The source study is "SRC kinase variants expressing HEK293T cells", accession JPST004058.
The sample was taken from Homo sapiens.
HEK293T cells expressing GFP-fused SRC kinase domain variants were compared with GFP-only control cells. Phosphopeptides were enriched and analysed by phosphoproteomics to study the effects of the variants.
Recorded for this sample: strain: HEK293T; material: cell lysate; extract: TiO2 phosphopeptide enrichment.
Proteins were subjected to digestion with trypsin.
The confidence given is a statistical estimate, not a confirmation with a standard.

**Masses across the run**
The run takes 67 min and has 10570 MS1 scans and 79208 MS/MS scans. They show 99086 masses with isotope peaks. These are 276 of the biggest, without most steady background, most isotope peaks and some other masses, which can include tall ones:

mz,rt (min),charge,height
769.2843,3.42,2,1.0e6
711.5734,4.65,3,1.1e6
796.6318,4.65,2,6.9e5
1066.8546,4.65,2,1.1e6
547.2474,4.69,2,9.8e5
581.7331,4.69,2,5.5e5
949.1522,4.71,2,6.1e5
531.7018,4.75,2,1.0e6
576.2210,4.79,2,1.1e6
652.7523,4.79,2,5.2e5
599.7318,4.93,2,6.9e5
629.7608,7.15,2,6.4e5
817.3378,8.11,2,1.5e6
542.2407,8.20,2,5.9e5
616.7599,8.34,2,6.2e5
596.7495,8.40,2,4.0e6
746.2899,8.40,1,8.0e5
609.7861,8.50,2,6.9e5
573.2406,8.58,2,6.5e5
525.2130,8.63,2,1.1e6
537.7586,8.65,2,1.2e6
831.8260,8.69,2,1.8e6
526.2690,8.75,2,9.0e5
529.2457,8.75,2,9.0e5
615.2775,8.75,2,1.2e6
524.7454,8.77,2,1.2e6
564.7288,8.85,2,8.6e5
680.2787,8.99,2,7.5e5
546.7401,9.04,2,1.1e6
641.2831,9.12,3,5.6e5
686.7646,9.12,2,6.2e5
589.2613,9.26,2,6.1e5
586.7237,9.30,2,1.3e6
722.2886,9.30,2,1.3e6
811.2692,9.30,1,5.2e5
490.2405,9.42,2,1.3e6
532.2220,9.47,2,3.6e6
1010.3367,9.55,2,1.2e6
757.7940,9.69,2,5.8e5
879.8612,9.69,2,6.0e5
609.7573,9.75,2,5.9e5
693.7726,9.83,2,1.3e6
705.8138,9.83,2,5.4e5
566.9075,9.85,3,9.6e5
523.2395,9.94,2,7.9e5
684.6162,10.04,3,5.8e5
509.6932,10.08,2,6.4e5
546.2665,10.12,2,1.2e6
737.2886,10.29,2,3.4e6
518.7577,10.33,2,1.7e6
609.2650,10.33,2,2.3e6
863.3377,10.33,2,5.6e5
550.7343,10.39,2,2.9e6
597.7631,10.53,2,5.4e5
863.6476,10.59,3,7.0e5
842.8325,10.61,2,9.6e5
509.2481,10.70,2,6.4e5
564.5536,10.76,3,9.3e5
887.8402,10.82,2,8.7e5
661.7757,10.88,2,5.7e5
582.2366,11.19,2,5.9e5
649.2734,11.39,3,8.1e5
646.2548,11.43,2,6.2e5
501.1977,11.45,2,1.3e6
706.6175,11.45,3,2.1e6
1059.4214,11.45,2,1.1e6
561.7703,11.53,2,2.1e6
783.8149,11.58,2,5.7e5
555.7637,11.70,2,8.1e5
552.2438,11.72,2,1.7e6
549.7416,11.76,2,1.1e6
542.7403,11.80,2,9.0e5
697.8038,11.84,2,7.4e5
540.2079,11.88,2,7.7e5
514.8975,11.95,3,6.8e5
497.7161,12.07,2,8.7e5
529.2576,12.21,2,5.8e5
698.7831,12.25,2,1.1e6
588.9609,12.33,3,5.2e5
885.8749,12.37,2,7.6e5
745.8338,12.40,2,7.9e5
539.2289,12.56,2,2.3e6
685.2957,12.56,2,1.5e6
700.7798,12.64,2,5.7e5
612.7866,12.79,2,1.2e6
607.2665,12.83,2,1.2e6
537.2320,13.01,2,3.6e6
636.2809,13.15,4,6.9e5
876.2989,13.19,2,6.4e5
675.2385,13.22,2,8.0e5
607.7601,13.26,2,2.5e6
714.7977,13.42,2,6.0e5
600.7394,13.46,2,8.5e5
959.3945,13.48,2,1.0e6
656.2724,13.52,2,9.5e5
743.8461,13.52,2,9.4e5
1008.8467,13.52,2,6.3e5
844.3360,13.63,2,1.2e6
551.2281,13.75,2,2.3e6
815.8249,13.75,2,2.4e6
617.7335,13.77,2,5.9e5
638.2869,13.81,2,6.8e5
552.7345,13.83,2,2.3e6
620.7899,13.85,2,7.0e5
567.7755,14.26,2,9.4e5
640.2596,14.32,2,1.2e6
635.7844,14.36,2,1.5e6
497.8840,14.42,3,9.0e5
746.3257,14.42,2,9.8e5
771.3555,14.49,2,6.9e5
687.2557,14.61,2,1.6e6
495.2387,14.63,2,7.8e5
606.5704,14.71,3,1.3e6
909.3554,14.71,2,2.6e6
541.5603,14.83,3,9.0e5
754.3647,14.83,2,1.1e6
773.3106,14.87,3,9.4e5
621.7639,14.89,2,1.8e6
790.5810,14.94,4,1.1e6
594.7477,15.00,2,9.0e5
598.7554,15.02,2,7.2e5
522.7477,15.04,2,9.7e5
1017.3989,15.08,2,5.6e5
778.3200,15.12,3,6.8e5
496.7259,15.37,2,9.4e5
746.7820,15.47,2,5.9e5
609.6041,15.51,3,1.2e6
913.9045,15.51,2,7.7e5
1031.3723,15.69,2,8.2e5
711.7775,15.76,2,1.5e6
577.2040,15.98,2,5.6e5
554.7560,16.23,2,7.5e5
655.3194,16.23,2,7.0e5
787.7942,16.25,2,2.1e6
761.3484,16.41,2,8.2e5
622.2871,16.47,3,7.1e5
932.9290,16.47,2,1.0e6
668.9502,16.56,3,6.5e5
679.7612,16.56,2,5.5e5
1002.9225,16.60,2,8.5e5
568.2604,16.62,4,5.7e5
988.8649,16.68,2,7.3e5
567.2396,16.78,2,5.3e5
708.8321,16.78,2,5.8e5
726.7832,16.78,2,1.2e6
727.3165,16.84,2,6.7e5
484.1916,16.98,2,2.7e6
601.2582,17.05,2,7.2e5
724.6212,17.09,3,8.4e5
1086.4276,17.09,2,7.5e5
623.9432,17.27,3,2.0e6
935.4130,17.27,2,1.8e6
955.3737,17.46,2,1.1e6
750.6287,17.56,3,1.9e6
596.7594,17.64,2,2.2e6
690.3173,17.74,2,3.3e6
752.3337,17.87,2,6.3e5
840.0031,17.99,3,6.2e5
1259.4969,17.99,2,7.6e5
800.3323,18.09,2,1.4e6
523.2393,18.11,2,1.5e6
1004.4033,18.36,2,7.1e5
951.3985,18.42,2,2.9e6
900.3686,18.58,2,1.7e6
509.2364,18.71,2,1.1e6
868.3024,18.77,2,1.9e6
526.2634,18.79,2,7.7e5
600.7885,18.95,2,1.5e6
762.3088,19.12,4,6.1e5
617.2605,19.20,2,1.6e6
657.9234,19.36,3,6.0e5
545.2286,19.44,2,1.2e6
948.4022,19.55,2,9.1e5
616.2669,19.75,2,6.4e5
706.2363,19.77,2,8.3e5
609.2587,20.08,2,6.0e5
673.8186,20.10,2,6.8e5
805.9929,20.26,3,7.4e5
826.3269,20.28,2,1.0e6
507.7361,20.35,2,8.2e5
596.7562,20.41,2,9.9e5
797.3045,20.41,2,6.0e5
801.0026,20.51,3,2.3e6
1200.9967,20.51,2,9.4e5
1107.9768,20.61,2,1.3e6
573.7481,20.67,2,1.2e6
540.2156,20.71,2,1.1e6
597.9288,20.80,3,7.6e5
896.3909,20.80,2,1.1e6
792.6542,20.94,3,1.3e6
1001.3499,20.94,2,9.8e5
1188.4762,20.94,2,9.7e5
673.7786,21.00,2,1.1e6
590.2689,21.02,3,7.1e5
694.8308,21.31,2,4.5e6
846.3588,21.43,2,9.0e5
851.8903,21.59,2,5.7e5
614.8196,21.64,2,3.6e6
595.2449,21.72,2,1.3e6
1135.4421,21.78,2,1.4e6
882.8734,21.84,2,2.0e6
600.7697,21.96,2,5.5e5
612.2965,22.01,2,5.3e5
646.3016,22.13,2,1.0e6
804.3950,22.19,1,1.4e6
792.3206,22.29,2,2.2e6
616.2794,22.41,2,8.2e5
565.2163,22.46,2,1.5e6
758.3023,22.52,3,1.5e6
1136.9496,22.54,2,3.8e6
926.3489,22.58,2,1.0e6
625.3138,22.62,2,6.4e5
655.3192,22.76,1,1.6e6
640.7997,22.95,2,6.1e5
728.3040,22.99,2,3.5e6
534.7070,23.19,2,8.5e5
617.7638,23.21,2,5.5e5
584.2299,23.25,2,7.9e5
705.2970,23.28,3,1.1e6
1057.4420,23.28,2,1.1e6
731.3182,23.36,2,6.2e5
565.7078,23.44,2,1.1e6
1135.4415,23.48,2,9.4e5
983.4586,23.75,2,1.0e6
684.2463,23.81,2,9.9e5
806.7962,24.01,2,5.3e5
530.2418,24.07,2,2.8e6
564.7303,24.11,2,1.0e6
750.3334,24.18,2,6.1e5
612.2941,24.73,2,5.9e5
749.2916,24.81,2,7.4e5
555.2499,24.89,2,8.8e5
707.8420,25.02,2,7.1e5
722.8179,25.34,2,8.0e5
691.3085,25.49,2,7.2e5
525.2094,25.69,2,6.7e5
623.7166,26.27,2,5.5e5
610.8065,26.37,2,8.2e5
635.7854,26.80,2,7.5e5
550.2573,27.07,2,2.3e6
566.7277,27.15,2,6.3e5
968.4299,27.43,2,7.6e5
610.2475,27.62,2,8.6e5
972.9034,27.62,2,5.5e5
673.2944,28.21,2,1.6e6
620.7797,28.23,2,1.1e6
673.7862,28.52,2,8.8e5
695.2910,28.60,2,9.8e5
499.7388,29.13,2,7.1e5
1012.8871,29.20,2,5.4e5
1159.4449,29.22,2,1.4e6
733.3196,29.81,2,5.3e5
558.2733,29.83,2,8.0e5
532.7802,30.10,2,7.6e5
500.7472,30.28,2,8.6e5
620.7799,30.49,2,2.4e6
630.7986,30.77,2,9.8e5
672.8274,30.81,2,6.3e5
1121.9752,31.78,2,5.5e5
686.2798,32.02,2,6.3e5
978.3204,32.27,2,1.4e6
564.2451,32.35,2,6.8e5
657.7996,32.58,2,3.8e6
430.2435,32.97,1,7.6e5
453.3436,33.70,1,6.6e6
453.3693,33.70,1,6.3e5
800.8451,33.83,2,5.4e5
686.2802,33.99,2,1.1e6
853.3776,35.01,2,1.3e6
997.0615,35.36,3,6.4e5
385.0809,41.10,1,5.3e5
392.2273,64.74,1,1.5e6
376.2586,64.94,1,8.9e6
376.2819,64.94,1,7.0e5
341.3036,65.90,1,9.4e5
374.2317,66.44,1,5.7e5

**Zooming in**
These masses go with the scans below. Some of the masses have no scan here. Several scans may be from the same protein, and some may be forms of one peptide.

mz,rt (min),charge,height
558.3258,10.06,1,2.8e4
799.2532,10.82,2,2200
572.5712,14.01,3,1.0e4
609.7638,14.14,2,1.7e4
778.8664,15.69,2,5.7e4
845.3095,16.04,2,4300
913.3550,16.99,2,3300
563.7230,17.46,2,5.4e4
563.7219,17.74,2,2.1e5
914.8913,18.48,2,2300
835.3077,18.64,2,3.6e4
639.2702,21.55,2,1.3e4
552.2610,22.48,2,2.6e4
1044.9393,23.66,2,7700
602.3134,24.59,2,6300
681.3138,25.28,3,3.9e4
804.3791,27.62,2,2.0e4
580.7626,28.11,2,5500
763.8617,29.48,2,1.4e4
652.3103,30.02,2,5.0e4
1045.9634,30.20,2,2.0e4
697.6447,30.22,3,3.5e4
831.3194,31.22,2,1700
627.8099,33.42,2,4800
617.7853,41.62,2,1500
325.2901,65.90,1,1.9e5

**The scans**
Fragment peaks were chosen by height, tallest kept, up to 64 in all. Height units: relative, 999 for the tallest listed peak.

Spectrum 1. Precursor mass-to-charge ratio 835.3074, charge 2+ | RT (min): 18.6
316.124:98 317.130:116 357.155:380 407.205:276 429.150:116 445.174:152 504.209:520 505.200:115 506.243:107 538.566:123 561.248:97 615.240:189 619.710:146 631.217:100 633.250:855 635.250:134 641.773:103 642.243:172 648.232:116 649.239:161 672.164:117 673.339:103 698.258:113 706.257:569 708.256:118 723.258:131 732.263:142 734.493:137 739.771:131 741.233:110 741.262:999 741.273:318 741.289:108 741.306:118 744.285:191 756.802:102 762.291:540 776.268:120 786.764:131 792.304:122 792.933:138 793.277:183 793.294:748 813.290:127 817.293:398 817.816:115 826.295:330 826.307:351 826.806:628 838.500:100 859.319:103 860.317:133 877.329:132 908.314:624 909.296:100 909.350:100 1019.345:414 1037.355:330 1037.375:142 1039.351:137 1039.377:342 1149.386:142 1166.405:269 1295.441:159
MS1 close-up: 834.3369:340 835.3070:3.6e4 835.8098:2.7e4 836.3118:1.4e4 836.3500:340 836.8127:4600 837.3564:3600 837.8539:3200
Assignments: 649.239 y5 | 706.257 y6 +G | 793.294 y7 +S | 908.314 y8 +D | 1037.355 y9 +E | 1166.405 y10 +E | 1295.441 y11 +E | 648.232 y11^2 | 741.262 y12^2 +W | 504.209 b4 | 633.250 b5 +E | 762.291 b6 +E | 877.329 b7 +D | 631.217 y5-H2O | 776.268 y7-NH3 | 1019.345 y9-H2O | 1149.386 y10-NH3 | 732.263 y12-H2O^2 | 357.155 b3-H2O | 615.240 b5-H2O | 744.285 b6-H2O | 859.319 b7-H2O | 826.295 precursor-H2O^2 | 826.806 precursor-NH3^2 | 445.174 int(WEE)
Ranked matches:
1. STWEEEDSGY[Phospho]GSSR 98%
Source protein: Pre-mRNA-splicing factor ATP-dependent RNA helicase PRP16 (DHX38, Q92620)

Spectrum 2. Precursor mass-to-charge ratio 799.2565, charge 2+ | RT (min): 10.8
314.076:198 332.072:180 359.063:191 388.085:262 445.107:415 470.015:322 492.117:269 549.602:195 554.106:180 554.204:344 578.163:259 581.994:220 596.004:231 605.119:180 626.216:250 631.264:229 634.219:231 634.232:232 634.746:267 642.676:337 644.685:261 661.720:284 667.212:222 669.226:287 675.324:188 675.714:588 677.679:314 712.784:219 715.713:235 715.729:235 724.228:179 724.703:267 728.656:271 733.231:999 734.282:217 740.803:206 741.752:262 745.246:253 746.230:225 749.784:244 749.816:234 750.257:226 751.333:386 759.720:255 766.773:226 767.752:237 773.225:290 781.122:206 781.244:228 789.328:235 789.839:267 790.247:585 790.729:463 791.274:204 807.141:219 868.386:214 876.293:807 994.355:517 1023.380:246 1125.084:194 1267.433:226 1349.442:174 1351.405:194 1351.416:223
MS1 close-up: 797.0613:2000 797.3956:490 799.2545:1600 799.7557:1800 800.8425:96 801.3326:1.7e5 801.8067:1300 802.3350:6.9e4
Assignments: 876.293 y6 | 1267.433 y10 | 634.219 y10^2 | 388.085 b3 +YS[Phospho]G | 445.107 b4 +G | 554.204 b9^2 | 675.714 b10^2 +Y[Phospho] | 733.231 b11^2 +D | 667.212 b10-NH3^2 | 724.228 b11-H2O^2 | 724.703 b11-NH3^2 | 750.257 precursor-H3PO4^2 | 790.247 precursor-H2O^2 | 790.729 precursor-NH3^2
Ranked matches:
1. YS[Phospho]GGNYRDNY[Phospho]DN 90%
Source protein: RNA-binding protein 3 (RBM3, P98179)

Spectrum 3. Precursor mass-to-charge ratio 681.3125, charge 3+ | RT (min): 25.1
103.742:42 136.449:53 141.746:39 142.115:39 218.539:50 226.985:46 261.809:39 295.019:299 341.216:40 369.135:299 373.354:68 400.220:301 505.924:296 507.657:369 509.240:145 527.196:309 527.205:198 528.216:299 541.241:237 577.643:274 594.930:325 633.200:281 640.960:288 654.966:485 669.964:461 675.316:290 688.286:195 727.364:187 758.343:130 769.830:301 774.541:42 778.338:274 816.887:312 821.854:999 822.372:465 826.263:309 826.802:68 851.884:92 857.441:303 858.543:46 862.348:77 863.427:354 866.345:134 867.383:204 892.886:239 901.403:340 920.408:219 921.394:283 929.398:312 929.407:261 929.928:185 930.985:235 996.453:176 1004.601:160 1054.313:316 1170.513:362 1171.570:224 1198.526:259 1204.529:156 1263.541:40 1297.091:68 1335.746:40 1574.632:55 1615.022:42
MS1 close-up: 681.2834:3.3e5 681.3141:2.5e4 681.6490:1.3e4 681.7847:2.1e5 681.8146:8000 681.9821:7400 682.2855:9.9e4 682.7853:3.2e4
Assignments: 527.205 y3 +Y[Phospho]HK | 996.453 y7 | 1170.513 y9 +SS | 778.338 y13^2 | 821.854 y14^2 +S | 929.407 y17^2 +GSA | 400.220 b5 | 866.345 y6-NH3 | 769.830 y13-NH3^2 | 920.408 y17-H2O^2 | 675.316 precursor-H2O^3
Ranked matches:
1. AIGSASEGAQSSLQEVY[Phospho]HK 90%
Source protein: Proteasome subunit alpha type-5 (PSMA5, P28066)

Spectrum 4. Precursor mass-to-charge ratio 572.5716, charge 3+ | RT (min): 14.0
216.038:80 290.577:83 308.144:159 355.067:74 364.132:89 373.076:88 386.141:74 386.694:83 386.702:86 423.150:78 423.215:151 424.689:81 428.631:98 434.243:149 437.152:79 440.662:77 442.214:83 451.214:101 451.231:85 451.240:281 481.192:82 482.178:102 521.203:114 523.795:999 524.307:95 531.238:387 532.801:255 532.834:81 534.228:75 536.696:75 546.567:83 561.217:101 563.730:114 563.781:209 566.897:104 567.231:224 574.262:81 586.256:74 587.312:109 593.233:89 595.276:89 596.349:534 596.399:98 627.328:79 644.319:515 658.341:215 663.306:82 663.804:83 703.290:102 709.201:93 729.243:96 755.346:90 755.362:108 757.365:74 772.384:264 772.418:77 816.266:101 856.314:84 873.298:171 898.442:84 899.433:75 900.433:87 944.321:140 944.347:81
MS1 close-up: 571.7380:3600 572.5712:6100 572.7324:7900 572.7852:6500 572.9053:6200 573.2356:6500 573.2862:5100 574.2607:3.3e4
Assignments: 531.238 y4 | 644.319 y5 +L | 772.384 y6 +Q | 386.694 y6^2 | 900.433 y8 +GA | 663.306 y12^2 | 729.243 b5 | 816.266 b6 +S | 873.298 b7 +G | 437.152 b7^2 | 944.321 b8 +A | 536.696 b9^2 +Q | 593.233 b10^2 +L | 755.346 y6-NH3 | 442.214 y8-NH3^2 | 586.256 y11-NH3^2 | 428.631 b7-NH3^2 | 566.897 precursor-NH3^3 | 663.804 y12^2 M+1
Ranked matches:
1. FY[Phospho]HSNSGAQLSHC[Carbamidomethyl]K 95%
Source protein: Cip1-interacting zinc finger protein (CIZ1, Q9ULV3)

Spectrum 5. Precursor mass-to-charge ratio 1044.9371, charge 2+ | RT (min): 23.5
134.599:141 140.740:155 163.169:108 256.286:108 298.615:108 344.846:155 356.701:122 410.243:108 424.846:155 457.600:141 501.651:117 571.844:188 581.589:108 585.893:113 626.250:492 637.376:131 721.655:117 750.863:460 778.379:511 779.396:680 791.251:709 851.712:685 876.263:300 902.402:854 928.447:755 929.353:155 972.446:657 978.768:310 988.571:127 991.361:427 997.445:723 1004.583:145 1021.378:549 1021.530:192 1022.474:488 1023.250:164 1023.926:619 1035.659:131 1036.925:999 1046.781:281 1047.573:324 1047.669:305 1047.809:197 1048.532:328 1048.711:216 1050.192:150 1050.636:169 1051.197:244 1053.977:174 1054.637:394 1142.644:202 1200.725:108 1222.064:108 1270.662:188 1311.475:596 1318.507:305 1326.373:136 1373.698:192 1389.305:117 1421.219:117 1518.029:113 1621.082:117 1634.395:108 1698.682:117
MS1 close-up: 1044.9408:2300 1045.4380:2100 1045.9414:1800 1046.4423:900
Assignments: 778.379 y7 | 972.446 y9 +GH | 750.863 y14^2 | 876.263 b7 | 1311.475 b11 | 929.353 b16^2
Ranked matches:
1. DTY[Phospho]EETGLQGHPSQFSGR 90%
Source protein: Ribonuclease P protein subunit p40 (RPP40, O75818)

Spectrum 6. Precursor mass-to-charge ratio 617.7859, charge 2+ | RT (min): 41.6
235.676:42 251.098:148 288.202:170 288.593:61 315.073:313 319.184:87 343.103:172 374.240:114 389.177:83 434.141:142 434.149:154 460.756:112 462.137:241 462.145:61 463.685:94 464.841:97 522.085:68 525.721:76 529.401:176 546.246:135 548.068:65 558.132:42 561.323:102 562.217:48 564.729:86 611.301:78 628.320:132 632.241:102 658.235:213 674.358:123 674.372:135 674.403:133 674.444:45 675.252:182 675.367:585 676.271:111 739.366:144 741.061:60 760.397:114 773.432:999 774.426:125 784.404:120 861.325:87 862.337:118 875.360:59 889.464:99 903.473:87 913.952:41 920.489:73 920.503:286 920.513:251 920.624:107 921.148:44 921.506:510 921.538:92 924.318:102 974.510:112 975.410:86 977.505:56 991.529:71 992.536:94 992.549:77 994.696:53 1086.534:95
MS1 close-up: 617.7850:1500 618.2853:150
Assignments: 374.240 y3 +INK | 674.358 y5 +NW | 773.432 y6 +V | 920.503 y7 +F | 460.756 y7^2 | 991.529 y8 +A | 315.073 b2 +Y[Phospho]A | 462.145 b3 +F | 675.252 b5 +VN | 861.325 b6 +W | 903.473 y7-NH3 | 974.510 y8-NH3 | 658.235 b5-NH3 | 434.149 a3
Ranked matches:
1. Y[Phospho]AFVNWINK 99%
Source protein: Plastin-3 (PLS3, P13797) (or a close relative)

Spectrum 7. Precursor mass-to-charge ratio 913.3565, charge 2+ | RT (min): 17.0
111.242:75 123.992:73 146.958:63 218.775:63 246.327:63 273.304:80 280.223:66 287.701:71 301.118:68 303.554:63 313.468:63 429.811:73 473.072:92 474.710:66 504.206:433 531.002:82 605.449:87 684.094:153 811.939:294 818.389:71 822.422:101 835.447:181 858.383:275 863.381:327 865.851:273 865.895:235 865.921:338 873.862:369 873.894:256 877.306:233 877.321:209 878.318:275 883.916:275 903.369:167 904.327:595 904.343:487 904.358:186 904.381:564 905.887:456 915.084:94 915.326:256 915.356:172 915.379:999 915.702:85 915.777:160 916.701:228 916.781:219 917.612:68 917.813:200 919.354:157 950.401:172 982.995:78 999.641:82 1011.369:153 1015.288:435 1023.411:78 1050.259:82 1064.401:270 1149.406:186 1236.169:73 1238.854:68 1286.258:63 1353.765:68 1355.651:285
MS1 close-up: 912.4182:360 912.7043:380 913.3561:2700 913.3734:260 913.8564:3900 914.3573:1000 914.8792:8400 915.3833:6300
Assignments: 1064.401 y9 | 504.206 b4 | 877.321 b7 +EED | 904.343 precursor-H2O^2
Ranked matches:
1. STWEEEDSGYGSS[Phospho]RR 30%
2. STWEEEDSGYGS[Phospho]SRR 15%
3. STWEEEDSGY[Phospho]GSSRR 10%
Source protein: Pre-mRNA-splicing factor ATP-dependent RNA helicase PRP16 (DHX38, Q92620), if the peptide is right

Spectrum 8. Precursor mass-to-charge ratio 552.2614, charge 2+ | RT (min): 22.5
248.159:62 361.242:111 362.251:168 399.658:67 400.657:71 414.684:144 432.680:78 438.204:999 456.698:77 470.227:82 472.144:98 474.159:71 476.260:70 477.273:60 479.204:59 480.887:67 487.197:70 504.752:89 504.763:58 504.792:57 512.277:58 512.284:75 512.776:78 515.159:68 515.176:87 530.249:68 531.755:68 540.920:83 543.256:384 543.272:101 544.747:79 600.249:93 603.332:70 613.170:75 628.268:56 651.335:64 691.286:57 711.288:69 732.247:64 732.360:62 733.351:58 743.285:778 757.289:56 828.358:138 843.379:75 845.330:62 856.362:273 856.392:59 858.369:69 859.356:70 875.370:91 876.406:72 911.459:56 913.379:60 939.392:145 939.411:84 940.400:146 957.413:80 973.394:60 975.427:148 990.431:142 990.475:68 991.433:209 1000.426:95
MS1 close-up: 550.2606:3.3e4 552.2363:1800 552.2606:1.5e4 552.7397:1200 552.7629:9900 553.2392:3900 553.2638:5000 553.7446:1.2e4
Assignments: 248.159 y2 +TK | 361.242 y3 +I | 438.204 y6^2 +Y[Phospho]RD | 990.431 y7 +D | 472.144 b3 +LDY[Phospho] | 743.285 b5 +RD | 856.362 b6 +I | 957.413 b7 +T | 479.204 b7^2 | 858.369 y6-NH3 | 973.394 y7-NH3 | 487.197 y7-NH3^2 | 939.392 b7-H2O | 940.400 b7-NH3 | 828.358 a6 | 543.256 precursor-H2O^2
Ranked matches:
1. LDY[Phospho]RDITK 99%
Source protein: Zinc finger protein 638 (ZNF638, Q14966)

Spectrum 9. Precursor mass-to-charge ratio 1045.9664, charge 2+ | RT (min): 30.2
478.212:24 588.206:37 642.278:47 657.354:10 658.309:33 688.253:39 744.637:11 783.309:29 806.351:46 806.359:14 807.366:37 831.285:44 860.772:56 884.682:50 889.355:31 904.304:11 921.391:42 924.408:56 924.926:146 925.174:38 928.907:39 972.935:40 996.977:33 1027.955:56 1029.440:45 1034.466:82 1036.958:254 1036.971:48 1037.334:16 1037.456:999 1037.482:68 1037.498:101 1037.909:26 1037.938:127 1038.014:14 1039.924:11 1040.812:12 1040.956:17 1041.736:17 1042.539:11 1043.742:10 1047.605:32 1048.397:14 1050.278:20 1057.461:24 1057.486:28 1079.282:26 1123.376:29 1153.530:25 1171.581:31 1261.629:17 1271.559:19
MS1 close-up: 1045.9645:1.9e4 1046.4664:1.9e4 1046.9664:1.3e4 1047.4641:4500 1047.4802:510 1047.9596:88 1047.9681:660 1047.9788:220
Assignments: 478.212 y4 | 806.351 y7 +EQA | 921.391 y8 +D | 1034.466 y9 +L | 924.408 y15^2 | 831.285 b6 | 1057.461 b8 +LI | 807.366 b13^2 | 972.935 y16-H2O^2 | 1153.530 b9-NH3 | 996.977 precursor-H3PO4^2 | 1036.958 precursor-H2O^2 | 1037.456 precursor-NH3^2 | 588.206 int(DTKY[Phospho])
Ranked matches:
1. QDTKY[Phospho]DLILDEQAEDSK 85%
Source protein: Peptidyl-prolyl cis-trans isomerase-like 4 (PPIL4, Q8WUA2)

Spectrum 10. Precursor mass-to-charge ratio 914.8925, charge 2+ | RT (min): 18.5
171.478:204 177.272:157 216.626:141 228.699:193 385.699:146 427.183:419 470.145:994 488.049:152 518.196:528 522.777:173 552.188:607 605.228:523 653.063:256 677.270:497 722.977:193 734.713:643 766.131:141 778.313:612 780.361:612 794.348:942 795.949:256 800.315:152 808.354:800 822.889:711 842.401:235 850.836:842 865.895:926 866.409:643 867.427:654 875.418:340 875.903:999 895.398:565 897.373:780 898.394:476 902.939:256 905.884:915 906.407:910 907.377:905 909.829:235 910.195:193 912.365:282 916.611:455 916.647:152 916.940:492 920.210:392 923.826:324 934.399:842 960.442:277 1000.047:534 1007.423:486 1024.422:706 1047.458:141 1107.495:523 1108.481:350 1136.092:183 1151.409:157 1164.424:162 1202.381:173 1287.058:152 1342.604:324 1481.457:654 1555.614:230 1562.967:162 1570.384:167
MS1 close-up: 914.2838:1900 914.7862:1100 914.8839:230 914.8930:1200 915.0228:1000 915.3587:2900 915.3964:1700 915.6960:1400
Assignments: 518.196 y3 +Y[Phospho]QK | 605.228 y4 +S | 934.399 y7 +ESI | 1342.604 y11 | 895.398 b8 | 1024.422 b9 +E | 470.145 b4-NH3 | 1007.423 b9-NH3 | 865.895 precursor-H3PO4^2 | 905.884 precursor-H2O^2
Ranked matches:
1. NQEDVHTAESISY[Phospho]QK 90%
Source protein: Centlein (CNTLN, Q9NXG0)

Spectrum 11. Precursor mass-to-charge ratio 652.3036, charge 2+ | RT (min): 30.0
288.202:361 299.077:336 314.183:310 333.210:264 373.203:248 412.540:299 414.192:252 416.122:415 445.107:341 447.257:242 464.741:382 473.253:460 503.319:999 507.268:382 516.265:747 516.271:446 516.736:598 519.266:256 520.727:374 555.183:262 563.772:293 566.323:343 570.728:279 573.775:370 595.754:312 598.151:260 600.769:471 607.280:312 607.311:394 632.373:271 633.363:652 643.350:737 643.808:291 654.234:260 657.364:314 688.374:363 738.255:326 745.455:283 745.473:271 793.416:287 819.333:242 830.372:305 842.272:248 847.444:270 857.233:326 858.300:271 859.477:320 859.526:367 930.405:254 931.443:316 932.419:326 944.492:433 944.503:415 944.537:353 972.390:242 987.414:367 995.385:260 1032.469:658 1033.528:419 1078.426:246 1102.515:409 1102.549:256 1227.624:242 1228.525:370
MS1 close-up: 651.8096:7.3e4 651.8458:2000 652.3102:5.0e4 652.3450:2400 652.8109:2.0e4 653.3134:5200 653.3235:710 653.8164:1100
Assignments: 333.210 y3 +SVK | 503.319 y5 +GI | 632.373 y6 +E | 745.455 y7 +L | 859.477 y8 +N | 1102.515 y9 +Y[Phospho] | 445.107 b3 +SNY[Phospho] | 858.300 b7 | 654.234 b5-H2O
Ranked matches:
1. SNY[Phospho]NLEGISVK 90%
Source protein: Echinoderm microtubule-associated protein-like 3 (EML3, Q32P44)

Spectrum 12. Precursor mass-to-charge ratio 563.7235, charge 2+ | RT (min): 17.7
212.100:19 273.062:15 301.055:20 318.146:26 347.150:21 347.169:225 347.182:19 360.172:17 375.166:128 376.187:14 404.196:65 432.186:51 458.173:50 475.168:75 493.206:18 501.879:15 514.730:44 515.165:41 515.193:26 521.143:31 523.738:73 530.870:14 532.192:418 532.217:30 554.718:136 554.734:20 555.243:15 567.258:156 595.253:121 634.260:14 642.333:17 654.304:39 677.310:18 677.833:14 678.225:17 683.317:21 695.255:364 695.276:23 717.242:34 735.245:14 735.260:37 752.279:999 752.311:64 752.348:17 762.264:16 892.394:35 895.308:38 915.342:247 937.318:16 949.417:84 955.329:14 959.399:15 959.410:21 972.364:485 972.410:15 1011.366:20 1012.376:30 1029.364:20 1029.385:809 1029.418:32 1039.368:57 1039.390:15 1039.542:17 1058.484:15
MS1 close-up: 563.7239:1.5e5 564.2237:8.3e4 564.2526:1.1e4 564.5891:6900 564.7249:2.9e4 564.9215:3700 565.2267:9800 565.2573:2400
Assignments: 475.168 y3 +Y[Phospho]GR | 532.192 y4 +G | 695.255 y5 +Y | 752.279 y6 +G | 915.342 y7 +Y | 458.173 y7^2 | 972.364 y8 +G | 1029.385 y9 +G | 515.193 y9^2 | 212.100 b3 +PGG | 375.166 b4 +Y | 432.186 b5 +G | 595.253 b6 +Y | 895.308 b8 +GY[Phospho] | 515.165 y4-NH3 | 678.225 y5-NH3 | 735.245 y6-NH3 | 955.329 y8-NH3 | 634.260 b7-H2O | 347.169 a4 | 404.196 a5 | 567.258 a6 | 514.730 precursor-H3PO4^2 | 554.718 precursor-H2O^2 | 521.143 int(GYGY[Phospho])
Ranked matches:
1. PGGYGYGY[Phospho]GR 99%
Source protein: RNA-binding protein 3 (RBM3, P98179)

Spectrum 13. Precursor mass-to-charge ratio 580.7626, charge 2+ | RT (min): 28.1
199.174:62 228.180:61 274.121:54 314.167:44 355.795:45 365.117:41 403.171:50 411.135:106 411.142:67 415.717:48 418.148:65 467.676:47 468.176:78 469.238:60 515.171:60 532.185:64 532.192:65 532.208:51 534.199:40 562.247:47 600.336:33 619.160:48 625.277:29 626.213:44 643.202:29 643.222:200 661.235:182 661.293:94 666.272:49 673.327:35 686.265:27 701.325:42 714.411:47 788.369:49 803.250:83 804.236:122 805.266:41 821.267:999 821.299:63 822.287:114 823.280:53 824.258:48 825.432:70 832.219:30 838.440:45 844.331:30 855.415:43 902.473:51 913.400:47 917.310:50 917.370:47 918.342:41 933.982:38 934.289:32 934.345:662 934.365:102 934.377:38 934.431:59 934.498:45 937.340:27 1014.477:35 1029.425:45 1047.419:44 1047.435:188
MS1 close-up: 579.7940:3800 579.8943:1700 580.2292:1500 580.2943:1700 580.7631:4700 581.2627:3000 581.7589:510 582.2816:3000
Assignments: 418.148 y2 +Y[Phospho]R | 532.192 y3 +N | 661.235 y4 +E | 821.267 y5 +C[Carbamidomethyl] | 411.135 y5^2 | 934.345 y6 +L | 467.676 y6^2 | 1047.435 y7 +L | 515.171 y3-NH3 | 643.222 y4-H2O | 803.250 y5-H2O | 804.236 y5-NH3 | 1029.425 y7-H2O | 274.121 int(LC[Carbamidomethyl])
Ranked matches:
1. ILLC[Carbamidomethyl]ENY[Phospho]R 99%
Source protein: Probable helicase with zinc finger domain (HELZ, P42694)

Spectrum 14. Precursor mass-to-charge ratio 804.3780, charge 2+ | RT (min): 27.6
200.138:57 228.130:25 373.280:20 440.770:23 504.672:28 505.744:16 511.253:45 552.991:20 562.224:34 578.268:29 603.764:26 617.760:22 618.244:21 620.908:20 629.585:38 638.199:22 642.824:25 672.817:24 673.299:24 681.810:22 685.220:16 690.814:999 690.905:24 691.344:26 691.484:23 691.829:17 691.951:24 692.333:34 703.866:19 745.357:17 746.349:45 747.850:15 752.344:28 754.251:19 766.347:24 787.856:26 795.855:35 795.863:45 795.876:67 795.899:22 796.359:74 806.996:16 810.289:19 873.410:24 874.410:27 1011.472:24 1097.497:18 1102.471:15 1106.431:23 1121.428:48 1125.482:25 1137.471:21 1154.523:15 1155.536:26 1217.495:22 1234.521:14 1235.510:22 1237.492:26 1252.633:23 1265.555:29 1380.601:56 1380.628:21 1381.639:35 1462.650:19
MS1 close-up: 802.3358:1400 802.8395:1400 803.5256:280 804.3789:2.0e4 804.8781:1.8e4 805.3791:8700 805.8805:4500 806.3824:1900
Assignments: 373.280 y3 +LLK | 745.357 y5 +Y[Phospho]E | 873.410 y6 +Q | 505.744 y7^2 +H | 1097.497 y8 +S | 1154.523 y9 +G | 1380.628 y11 +PE | 690.814 y11^2 | 228.130 b2 +NI | 511.253 b5 +PEG | 1106.431 b9 | 618.244 b10^2 +E | 1265.555 y10-H2O | 681.810 y11-H2O^2 | 200.138 a2 | 795.863 precursor-NH3^2 | 638.199 int(HQY[Phospho]E) | 796.359 precursor-NH3^2 M+1
Ranked matches:
1. NIPEGSHQY[Phospho]ELLK 99%
Source protein: MOB kinase activator 1A (MOB1A, Q9H8S9) (or a close relative)

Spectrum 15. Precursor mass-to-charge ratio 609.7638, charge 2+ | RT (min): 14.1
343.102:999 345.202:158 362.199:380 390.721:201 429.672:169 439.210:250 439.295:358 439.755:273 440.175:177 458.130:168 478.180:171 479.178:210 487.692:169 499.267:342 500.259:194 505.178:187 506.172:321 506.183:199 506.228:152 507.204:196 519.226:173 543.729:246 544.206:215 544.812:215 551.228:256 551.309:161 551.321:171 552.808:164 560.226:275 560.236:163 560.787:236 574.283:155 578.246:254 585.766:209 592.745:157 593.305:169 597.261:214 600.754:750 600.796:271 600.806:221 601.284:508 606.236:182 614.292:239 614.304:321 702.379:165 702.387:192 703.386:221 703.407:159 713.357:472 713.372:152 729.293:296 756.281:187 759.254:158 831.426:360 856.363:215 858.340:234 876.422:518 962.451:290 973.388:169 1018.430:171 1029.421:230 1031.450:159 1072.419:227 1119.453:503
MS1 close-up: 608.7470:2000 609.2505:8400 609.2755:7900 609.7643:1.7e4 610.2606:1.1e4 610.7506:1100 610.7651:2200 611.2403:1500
Assignments: 362.199 y3 +NTK | 499.267 y4 +H | 614.292 y5 +D | 713.357 y6 +V | 876.422 y7 +Y | 1119.453 y8 +Y[Phospho] | 560.226 y8^2 | 343.102 b2 +VY[Phospho] | 506.172 b3 +Y | 1072.419 b8 | 597.261 y5-NH3 | 551.228 y8-H2O^2 | 478.180 a3 | 600.754 precursor-H2O^2
Ranked matches:
1. VY[Phospho]YVDHNTK 99%
Source protein: NEDD4-like E3 ubiquitin-protein ligase WWP2 (WWP2, O00308)

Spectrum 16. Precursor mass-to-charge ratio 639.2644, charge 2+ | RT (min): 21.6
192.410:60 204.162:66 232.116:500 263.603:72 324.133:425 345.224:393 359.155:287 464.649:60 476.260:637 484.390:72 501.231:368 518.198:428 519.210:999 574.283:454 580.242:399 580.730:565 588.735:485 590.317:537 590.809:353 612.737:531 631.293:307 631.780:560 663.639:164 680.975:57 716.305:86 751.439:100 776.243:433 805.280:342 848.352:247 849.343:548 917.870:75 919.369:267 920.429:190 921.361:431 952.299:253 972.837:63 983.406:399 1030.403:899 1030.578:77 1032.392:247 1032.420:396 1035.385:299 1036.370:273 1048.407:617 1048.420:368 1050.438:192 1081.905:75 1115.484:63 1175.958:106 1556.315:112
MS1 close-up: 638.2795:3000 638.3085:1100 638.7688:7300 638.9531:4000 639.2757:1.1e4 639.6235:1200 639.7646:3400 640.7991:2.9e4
Assignments: 345.224 y3 +AVR | 476.260 y4 +M | 848.352 y6 +Y[Phospho]E | 919.369 y7 +A | 1048.420 y8 +E | 588.735 y9^2 +Q | 359.155 b3 +TQE | 1030.403 y8-H2O
Ranked matches:
1. TQEAY[Phospho]EMAVR 99%
Source protein: Pseudouridylate synthase TRUB2, mitochondrial (TRUB2, O95900)

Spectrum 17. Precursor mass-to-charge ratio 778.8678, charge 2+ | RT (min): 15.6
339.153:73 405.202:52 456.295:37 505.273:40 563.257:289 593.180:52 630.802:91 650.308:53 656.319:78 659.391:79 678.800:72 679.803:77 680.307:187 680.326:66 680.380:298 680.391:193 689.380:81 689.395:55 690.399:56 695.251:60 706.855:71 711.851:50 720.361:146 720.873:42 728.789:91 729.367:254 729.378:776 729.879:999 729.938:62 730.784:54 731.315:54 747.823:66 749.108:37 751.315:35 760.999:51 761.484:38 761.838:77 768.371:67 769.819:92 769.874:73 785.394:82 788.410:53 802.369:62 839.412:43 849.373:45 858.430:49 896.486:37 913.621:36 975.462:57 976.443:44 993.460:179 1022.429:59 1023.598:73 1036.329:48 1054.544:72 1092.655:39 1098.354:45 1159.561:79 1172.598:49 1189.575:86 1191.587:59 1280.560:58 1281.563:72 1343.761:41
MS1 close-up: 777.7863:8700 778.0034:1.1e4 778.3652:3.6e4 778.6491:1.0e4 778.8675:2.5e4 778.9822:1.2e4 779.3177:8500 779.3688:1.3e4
Assignments: 405.202 y3 +ETR | 729.378 y6 +NPL | 858.430 y7 +E | 1281.563 b11 | 1022.429 b9-NH3 | 769.874 precursor-H2O^2
Ranked matches:
1. SPEFTHENPLETR 40%
Source protein: Sodium/potassium-transporting ATPase subunit alpha-2 (ATP1A2, P50993), if the peptide is right

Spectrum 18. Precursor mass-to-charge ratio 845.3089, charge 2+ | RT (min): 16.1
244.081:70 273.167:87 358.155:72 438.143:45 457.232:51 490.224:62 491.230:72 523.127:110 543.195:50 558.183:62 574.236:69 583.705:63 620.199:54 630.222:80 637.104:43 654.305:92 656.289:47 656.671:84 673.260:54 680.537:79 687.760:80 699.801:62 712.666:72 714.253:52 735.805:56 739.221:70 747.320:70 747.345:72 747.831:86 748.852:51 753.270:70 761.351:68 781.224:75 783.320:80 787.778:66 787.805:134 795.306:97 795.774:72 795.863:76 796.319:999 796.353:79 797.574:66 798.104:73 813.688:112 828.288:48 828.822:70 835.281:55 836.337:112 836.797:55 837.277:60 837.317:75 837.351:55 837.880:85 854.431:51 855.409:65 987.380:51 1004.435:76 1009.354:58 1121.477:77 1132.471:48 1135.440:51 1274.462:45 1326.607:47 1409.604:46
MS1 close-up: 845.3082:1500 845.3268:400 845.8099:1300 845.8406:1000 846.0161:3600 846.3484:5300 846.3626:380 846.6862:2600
Assignments: 543.195 y5 | 656.289 y6 +L | 987.380 y9 +EDS | 1004.435 y10-H3PO4 | 490.224 b4-H3PO4 | 1274.462 b11-NH3 | 796.319 precursor-H3PO4^2 | 836.797 precursor-NH3^2
Ranked matches:
1. KYES[Phospho]DEDSLGSS[Phospho]GR 25%
2. KY[Phospho]ESDEDSLGSS[Phospho]GR 20%
3. KYES[Phospho]DEDSLGS[Phospho]SGR 15%
4. KY[Phospho]ESDEDSLGS[Phospho]SGR 15%
Source protein: Eukaryotic elongation factor 2 kinase (EEF2K, O00418), if the peptide is right

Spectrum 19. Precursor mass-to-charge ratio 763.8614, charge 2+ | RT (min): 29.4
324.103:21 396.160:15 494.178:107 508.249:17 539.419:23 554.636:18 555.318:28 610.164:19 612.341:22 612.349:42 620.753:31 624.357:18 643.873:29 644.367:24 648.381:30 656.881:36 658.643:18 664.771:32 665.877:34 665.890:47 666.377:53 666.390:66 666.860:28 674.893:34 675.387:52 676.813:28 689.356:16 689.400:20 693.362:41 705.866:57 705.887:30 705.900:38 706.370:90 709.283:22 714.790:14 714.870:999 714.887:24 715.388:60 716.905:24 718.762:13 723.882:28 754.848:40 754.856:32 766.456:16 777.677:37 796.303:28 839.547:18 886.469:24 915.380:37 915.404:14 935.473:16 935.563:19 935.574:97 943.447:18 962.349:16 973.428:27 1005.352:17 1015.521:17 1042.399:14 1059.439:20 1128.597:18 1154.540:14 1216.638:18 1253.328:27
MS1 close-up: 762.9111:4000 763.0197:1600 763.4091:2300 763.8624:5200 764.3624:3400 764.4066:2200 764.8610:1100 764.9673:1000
Assignments: 555.318 y5 | 612.349 y6 +G | 935.563 y9 +PII | 324.103 b2 +RS[Phospho] | 915.380 b7 | 1059.439 b9 +GS | 676.813 b12^2 +PPV | 494.178 b4-H3PO4 | 1042.399 b9-NH3 | 714.870 precursor-H3PO4^2 | 754.856 precursor-H2O^2
Ranked matches:
1. RS[Phospho]TS[Phospho]PIIGSPPVR 75%
2. RST[Phospho]S[Phospho]PIIGSPPVR 20%
Source protein: Protein PAT1 homolog 1 (PATL1, Q86TB9)

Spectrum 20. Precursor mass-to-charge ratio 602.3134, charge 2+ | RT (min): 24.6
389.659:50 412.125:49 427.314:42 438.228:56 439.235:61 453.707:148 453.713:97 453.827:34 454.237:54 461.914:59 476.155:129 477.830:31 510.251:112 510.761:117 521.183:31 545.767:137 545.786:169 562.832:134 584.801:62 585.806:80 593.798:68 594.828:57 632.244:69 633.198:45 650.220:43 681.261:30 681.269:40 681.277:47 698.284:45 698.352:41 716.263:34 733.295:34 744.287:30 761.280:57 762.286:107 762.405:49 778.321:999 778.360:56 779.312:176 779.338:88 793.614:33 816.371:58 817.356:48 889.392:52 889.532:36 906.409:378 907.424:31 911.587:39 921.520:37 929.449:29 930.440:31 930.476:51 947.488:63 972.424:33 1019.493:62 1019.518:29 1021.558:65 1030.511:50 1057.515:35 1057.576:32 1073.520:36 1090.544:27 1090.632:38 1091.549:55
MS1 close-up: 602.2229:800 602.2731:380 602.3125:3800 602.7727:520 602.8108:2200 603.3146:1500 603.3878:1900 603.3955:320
Assignments: 438.228 y3 +YQK | 681.261 y4 +Y[Phospho] | 778.321 y5 +P | 389.659 y5^2 | 906.409 y6 +K | 453.707 y6^2 | 1019.493 y7 +I | 510.251 y7^2 | 1090.544 y8 +A | 545.767 y8^2 | 929.449 b7 | 1057.515 b8 +Q | 761.280 y5-NH3 | 889.392 y6-NH3 | 1073.520 y8-NH3 | 593.798 precursor-NH3^2 | 632.244 int(KPY[Phospho]Y)
Ranked matches:
1. LAIKPY[Phospho]YQK 65%
2. LAIKPYY[Phospho]QK 35%
Source protein: Splicing factor, arginine/serine-rich 19 (SCAF1, Q9H7N4)

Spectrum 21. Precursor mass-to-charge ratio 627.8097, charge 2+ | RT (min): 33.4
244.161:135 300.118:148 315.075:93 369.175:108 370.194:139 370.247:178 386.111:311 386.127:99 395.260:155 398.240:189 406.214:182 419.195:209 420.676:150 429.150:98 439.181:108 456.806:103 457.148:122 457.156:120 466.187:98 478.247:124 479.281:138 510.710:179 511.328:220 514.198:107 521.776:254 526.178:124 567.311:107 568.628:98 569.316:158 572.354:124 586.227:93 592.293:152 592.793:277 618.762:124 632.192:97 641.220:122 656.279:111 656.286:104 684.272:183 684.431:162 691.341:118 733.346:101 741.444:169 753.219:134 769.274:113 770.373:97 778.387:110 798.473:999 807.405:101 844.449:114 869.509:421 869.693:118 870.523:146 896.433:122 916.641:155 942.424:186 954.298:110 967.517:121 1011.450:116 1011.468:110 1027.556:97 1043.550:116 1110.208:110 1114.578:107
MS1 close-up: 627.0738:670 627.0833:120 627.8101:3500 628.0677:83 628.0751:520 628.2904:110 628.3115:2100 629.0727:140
Assignments: 244.161 y2 +PK | 684.431 y6 | 741.444 y7 +G | 798.473 y8 +G | 869.509 y9 +A | 592.293 y11^2 +AY[Phospho] | 386.111 b3 +AAY[Phospho] | 457.148 b4 +A | 684.272 b7 +GGL | 896.433 b9 +VL | 1011.450 b10 +D | 429.150 a4 | 656.279 a7
Ranked matches:
1. AAY[Phospho]AGGLVLDPK 99%
Source protein: DNA polymerase alpha catalytic subunit (POLA1, P09884)

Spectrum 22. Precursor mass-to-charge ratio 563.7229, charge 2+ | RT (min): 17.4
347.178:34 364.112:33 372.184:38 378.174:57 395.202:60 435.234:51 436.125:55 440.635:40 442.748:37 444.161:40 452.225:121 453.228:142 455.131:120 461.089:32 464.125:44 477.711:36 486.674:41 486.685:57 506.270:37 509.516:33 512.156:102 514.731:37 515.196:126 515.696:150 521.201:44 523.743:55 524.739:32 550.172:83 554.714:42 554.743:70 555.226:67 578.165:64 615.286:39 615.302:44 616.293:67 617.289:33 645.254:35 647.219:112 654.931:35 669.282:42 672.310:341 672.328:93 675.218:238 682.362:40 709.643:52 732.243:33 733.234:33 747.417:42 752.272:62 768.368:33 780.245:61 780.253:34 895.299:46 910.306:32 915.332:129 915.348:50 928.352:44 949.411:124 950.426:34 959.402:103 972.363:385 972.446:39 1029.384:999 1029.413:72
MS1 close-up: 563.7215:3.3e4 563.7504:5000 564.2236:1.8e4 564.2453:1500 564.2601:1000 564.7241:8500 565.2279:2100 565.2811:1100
Same precursor as scan 12 and at about the same time. A modification may sit on another residue here, which would move the fragments between the two sites. Shared peaks include scan 12's b8, y7, y8, y9 and y9^2.
Assignments: 395.202 y3 +YGR | 452.225 y4 +G | 615.286 y5 +Y | 672.310 y6 +G | 915.332 y7 +Y[Phospho] | 972.363 y8 +G | 486.685 y8^2 | 1029.384 y9 +G | 515.196 y9^2 | 455.131 b4 | 512.156 b5 +G | 675.218 b6 +Y | 732.243 b7 +G | 895.299 b8 +Y | 378.174 y3-NH3 | 647.219 a6 | 514.731 precursor-H3PO4^2 | 554.714 precursor-H2O^2 | 464.125 int(Y[Phospho]GY) | 515.696 y9^2 M+1
Ranked matches:
1. PGGY[Phospho]GYGYGR 99%
Source protein: RNA-binding protein 3 (RBM3, P98179)

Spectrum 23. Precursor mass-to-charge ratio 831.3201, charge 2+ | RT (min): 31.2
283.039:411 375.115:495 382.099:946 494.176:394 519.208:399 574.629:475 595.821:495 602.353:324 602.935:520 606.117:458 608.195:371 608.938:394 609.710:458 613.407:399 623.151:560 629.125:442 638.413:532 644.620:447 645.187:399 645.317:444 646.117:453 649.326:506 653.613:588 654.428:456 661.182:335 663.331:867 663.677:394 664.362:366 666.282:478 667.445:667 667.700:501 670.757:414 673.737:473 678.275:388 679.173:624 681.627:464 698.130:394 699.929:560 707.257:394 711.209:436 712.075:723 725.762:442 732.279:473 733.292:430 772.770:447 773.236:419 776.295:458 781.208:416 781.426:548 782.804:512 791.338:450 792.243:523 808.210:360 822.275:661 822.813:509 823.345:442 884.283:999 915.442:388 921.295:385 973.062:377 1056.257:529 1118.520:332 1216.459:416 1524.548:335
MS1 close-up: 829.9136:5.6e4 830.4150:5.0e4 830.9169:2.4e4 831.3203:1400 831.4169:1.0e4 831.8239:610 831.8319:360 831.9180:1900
Assignments: 663.331 y7 | 1524.548 y12 | 494.176 b3 +HY[Phospho]L | 884.283 b5 +FY[Phospho] | 645.317 y7-H2O | 822.813 precursor-NH3^2
Ranked matches:
1. HY[Phospho]LFY[Phospho]DGESVSGK 90%
Source protein: Vacuolar protein sorting-associated protein 26A (VPS26A, O75436)

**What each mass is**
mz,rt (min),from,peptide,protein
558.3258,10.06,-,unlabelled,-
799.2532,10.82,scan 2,YS[Phospho]GGNYRDNY[Phospho]DN,RBM3
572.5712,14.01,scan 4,FY[Phospho]HSNSGAQLSHC[Carbamidomethyl]K,CIZ1
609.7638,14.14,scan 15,VY[Phospho]YVDHNTK,WWP2
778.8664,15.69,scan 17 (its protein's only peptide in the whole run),SPEFTHENPLETR (only a guess),"ATP1A2, if the peptide is right (rests on one peptide)"
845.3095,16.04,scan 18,KYES[Phospho]DEDSLGSS[Phospho]GR (only a guess),"EEF2K, if the peptide is right"
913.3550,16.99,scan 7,STWEEEDSGYGSS[Phospho]RR (only a guess),"DHX38, if the peptide is right"
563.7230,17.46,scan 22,PGGY[Phospho]GYGYGR,RBM3
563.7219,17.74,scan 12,PGGYGYGY[Phospho]GR,RBM3
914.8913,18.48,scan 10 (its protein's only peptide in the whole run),NQEDVHTAESISY[Phospho]QK,CNTLN (rests on one peptide)
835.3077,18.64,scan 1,STWEEEDSGY[Phospho]GSSR,DHX38
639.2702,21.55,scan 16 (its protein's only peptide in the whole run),TQEAY[Phospho]EMAVR,TRUB2 (rests on one peptide)
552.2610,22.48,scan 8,LDY[Phospho]RDITK,ZNF638
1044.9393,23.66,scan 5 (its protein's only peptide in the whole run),DTY[Phospho]EETGLQGHPSQFSGR,RPP40 (rests on one peptide)
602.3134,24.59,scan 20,LAIKPY[Phospho]YQK (site uncertain),SCAF1
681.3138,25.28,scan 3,AIGSASEGAQSSLQEVY[Phospho]HK,PSMA5
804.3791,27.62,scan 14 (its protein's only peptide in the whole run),NIPEGSHQY[Phospho]ELLK,MOB1A (or a close relative) (rests on one peptide)
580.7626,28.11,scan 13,ILLC[Carbamidomethyl]ENY[Phospho]R,HELZ
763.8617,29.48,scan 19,RS[Phospho]TS[Phospho]PIIGSPPVR (site uncertain),PATL1
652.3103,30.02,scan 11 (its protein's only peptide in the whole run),SNY[Phospho]NLEGISVK,EML3 (rests on one peptide)
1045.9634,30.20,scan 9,QDTKY[Phospho]DLILDEQAEDSK,PPIL4
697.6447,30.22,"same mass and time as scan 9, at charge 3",QDTKY[Phospho]DLILDEQAEDSK,PPIL4
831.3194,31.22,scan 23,HY[Phospho]LFY[Phospho]DGESVSGK,VPS26A
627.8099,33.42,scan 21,AAY[Phospho]AGGLVLDPK,POLA1
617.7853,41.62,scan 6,Y[Phospho]AFVNWINK,PLS3 (or a close relative)
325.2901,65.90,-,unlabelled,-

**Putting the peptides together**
- Scans 2, 12 and 22: 2 peptides of RNA-binding protein 3 (RBM3, P98179). These scans cover residues 122-131 and 146-157 of its 157 residues.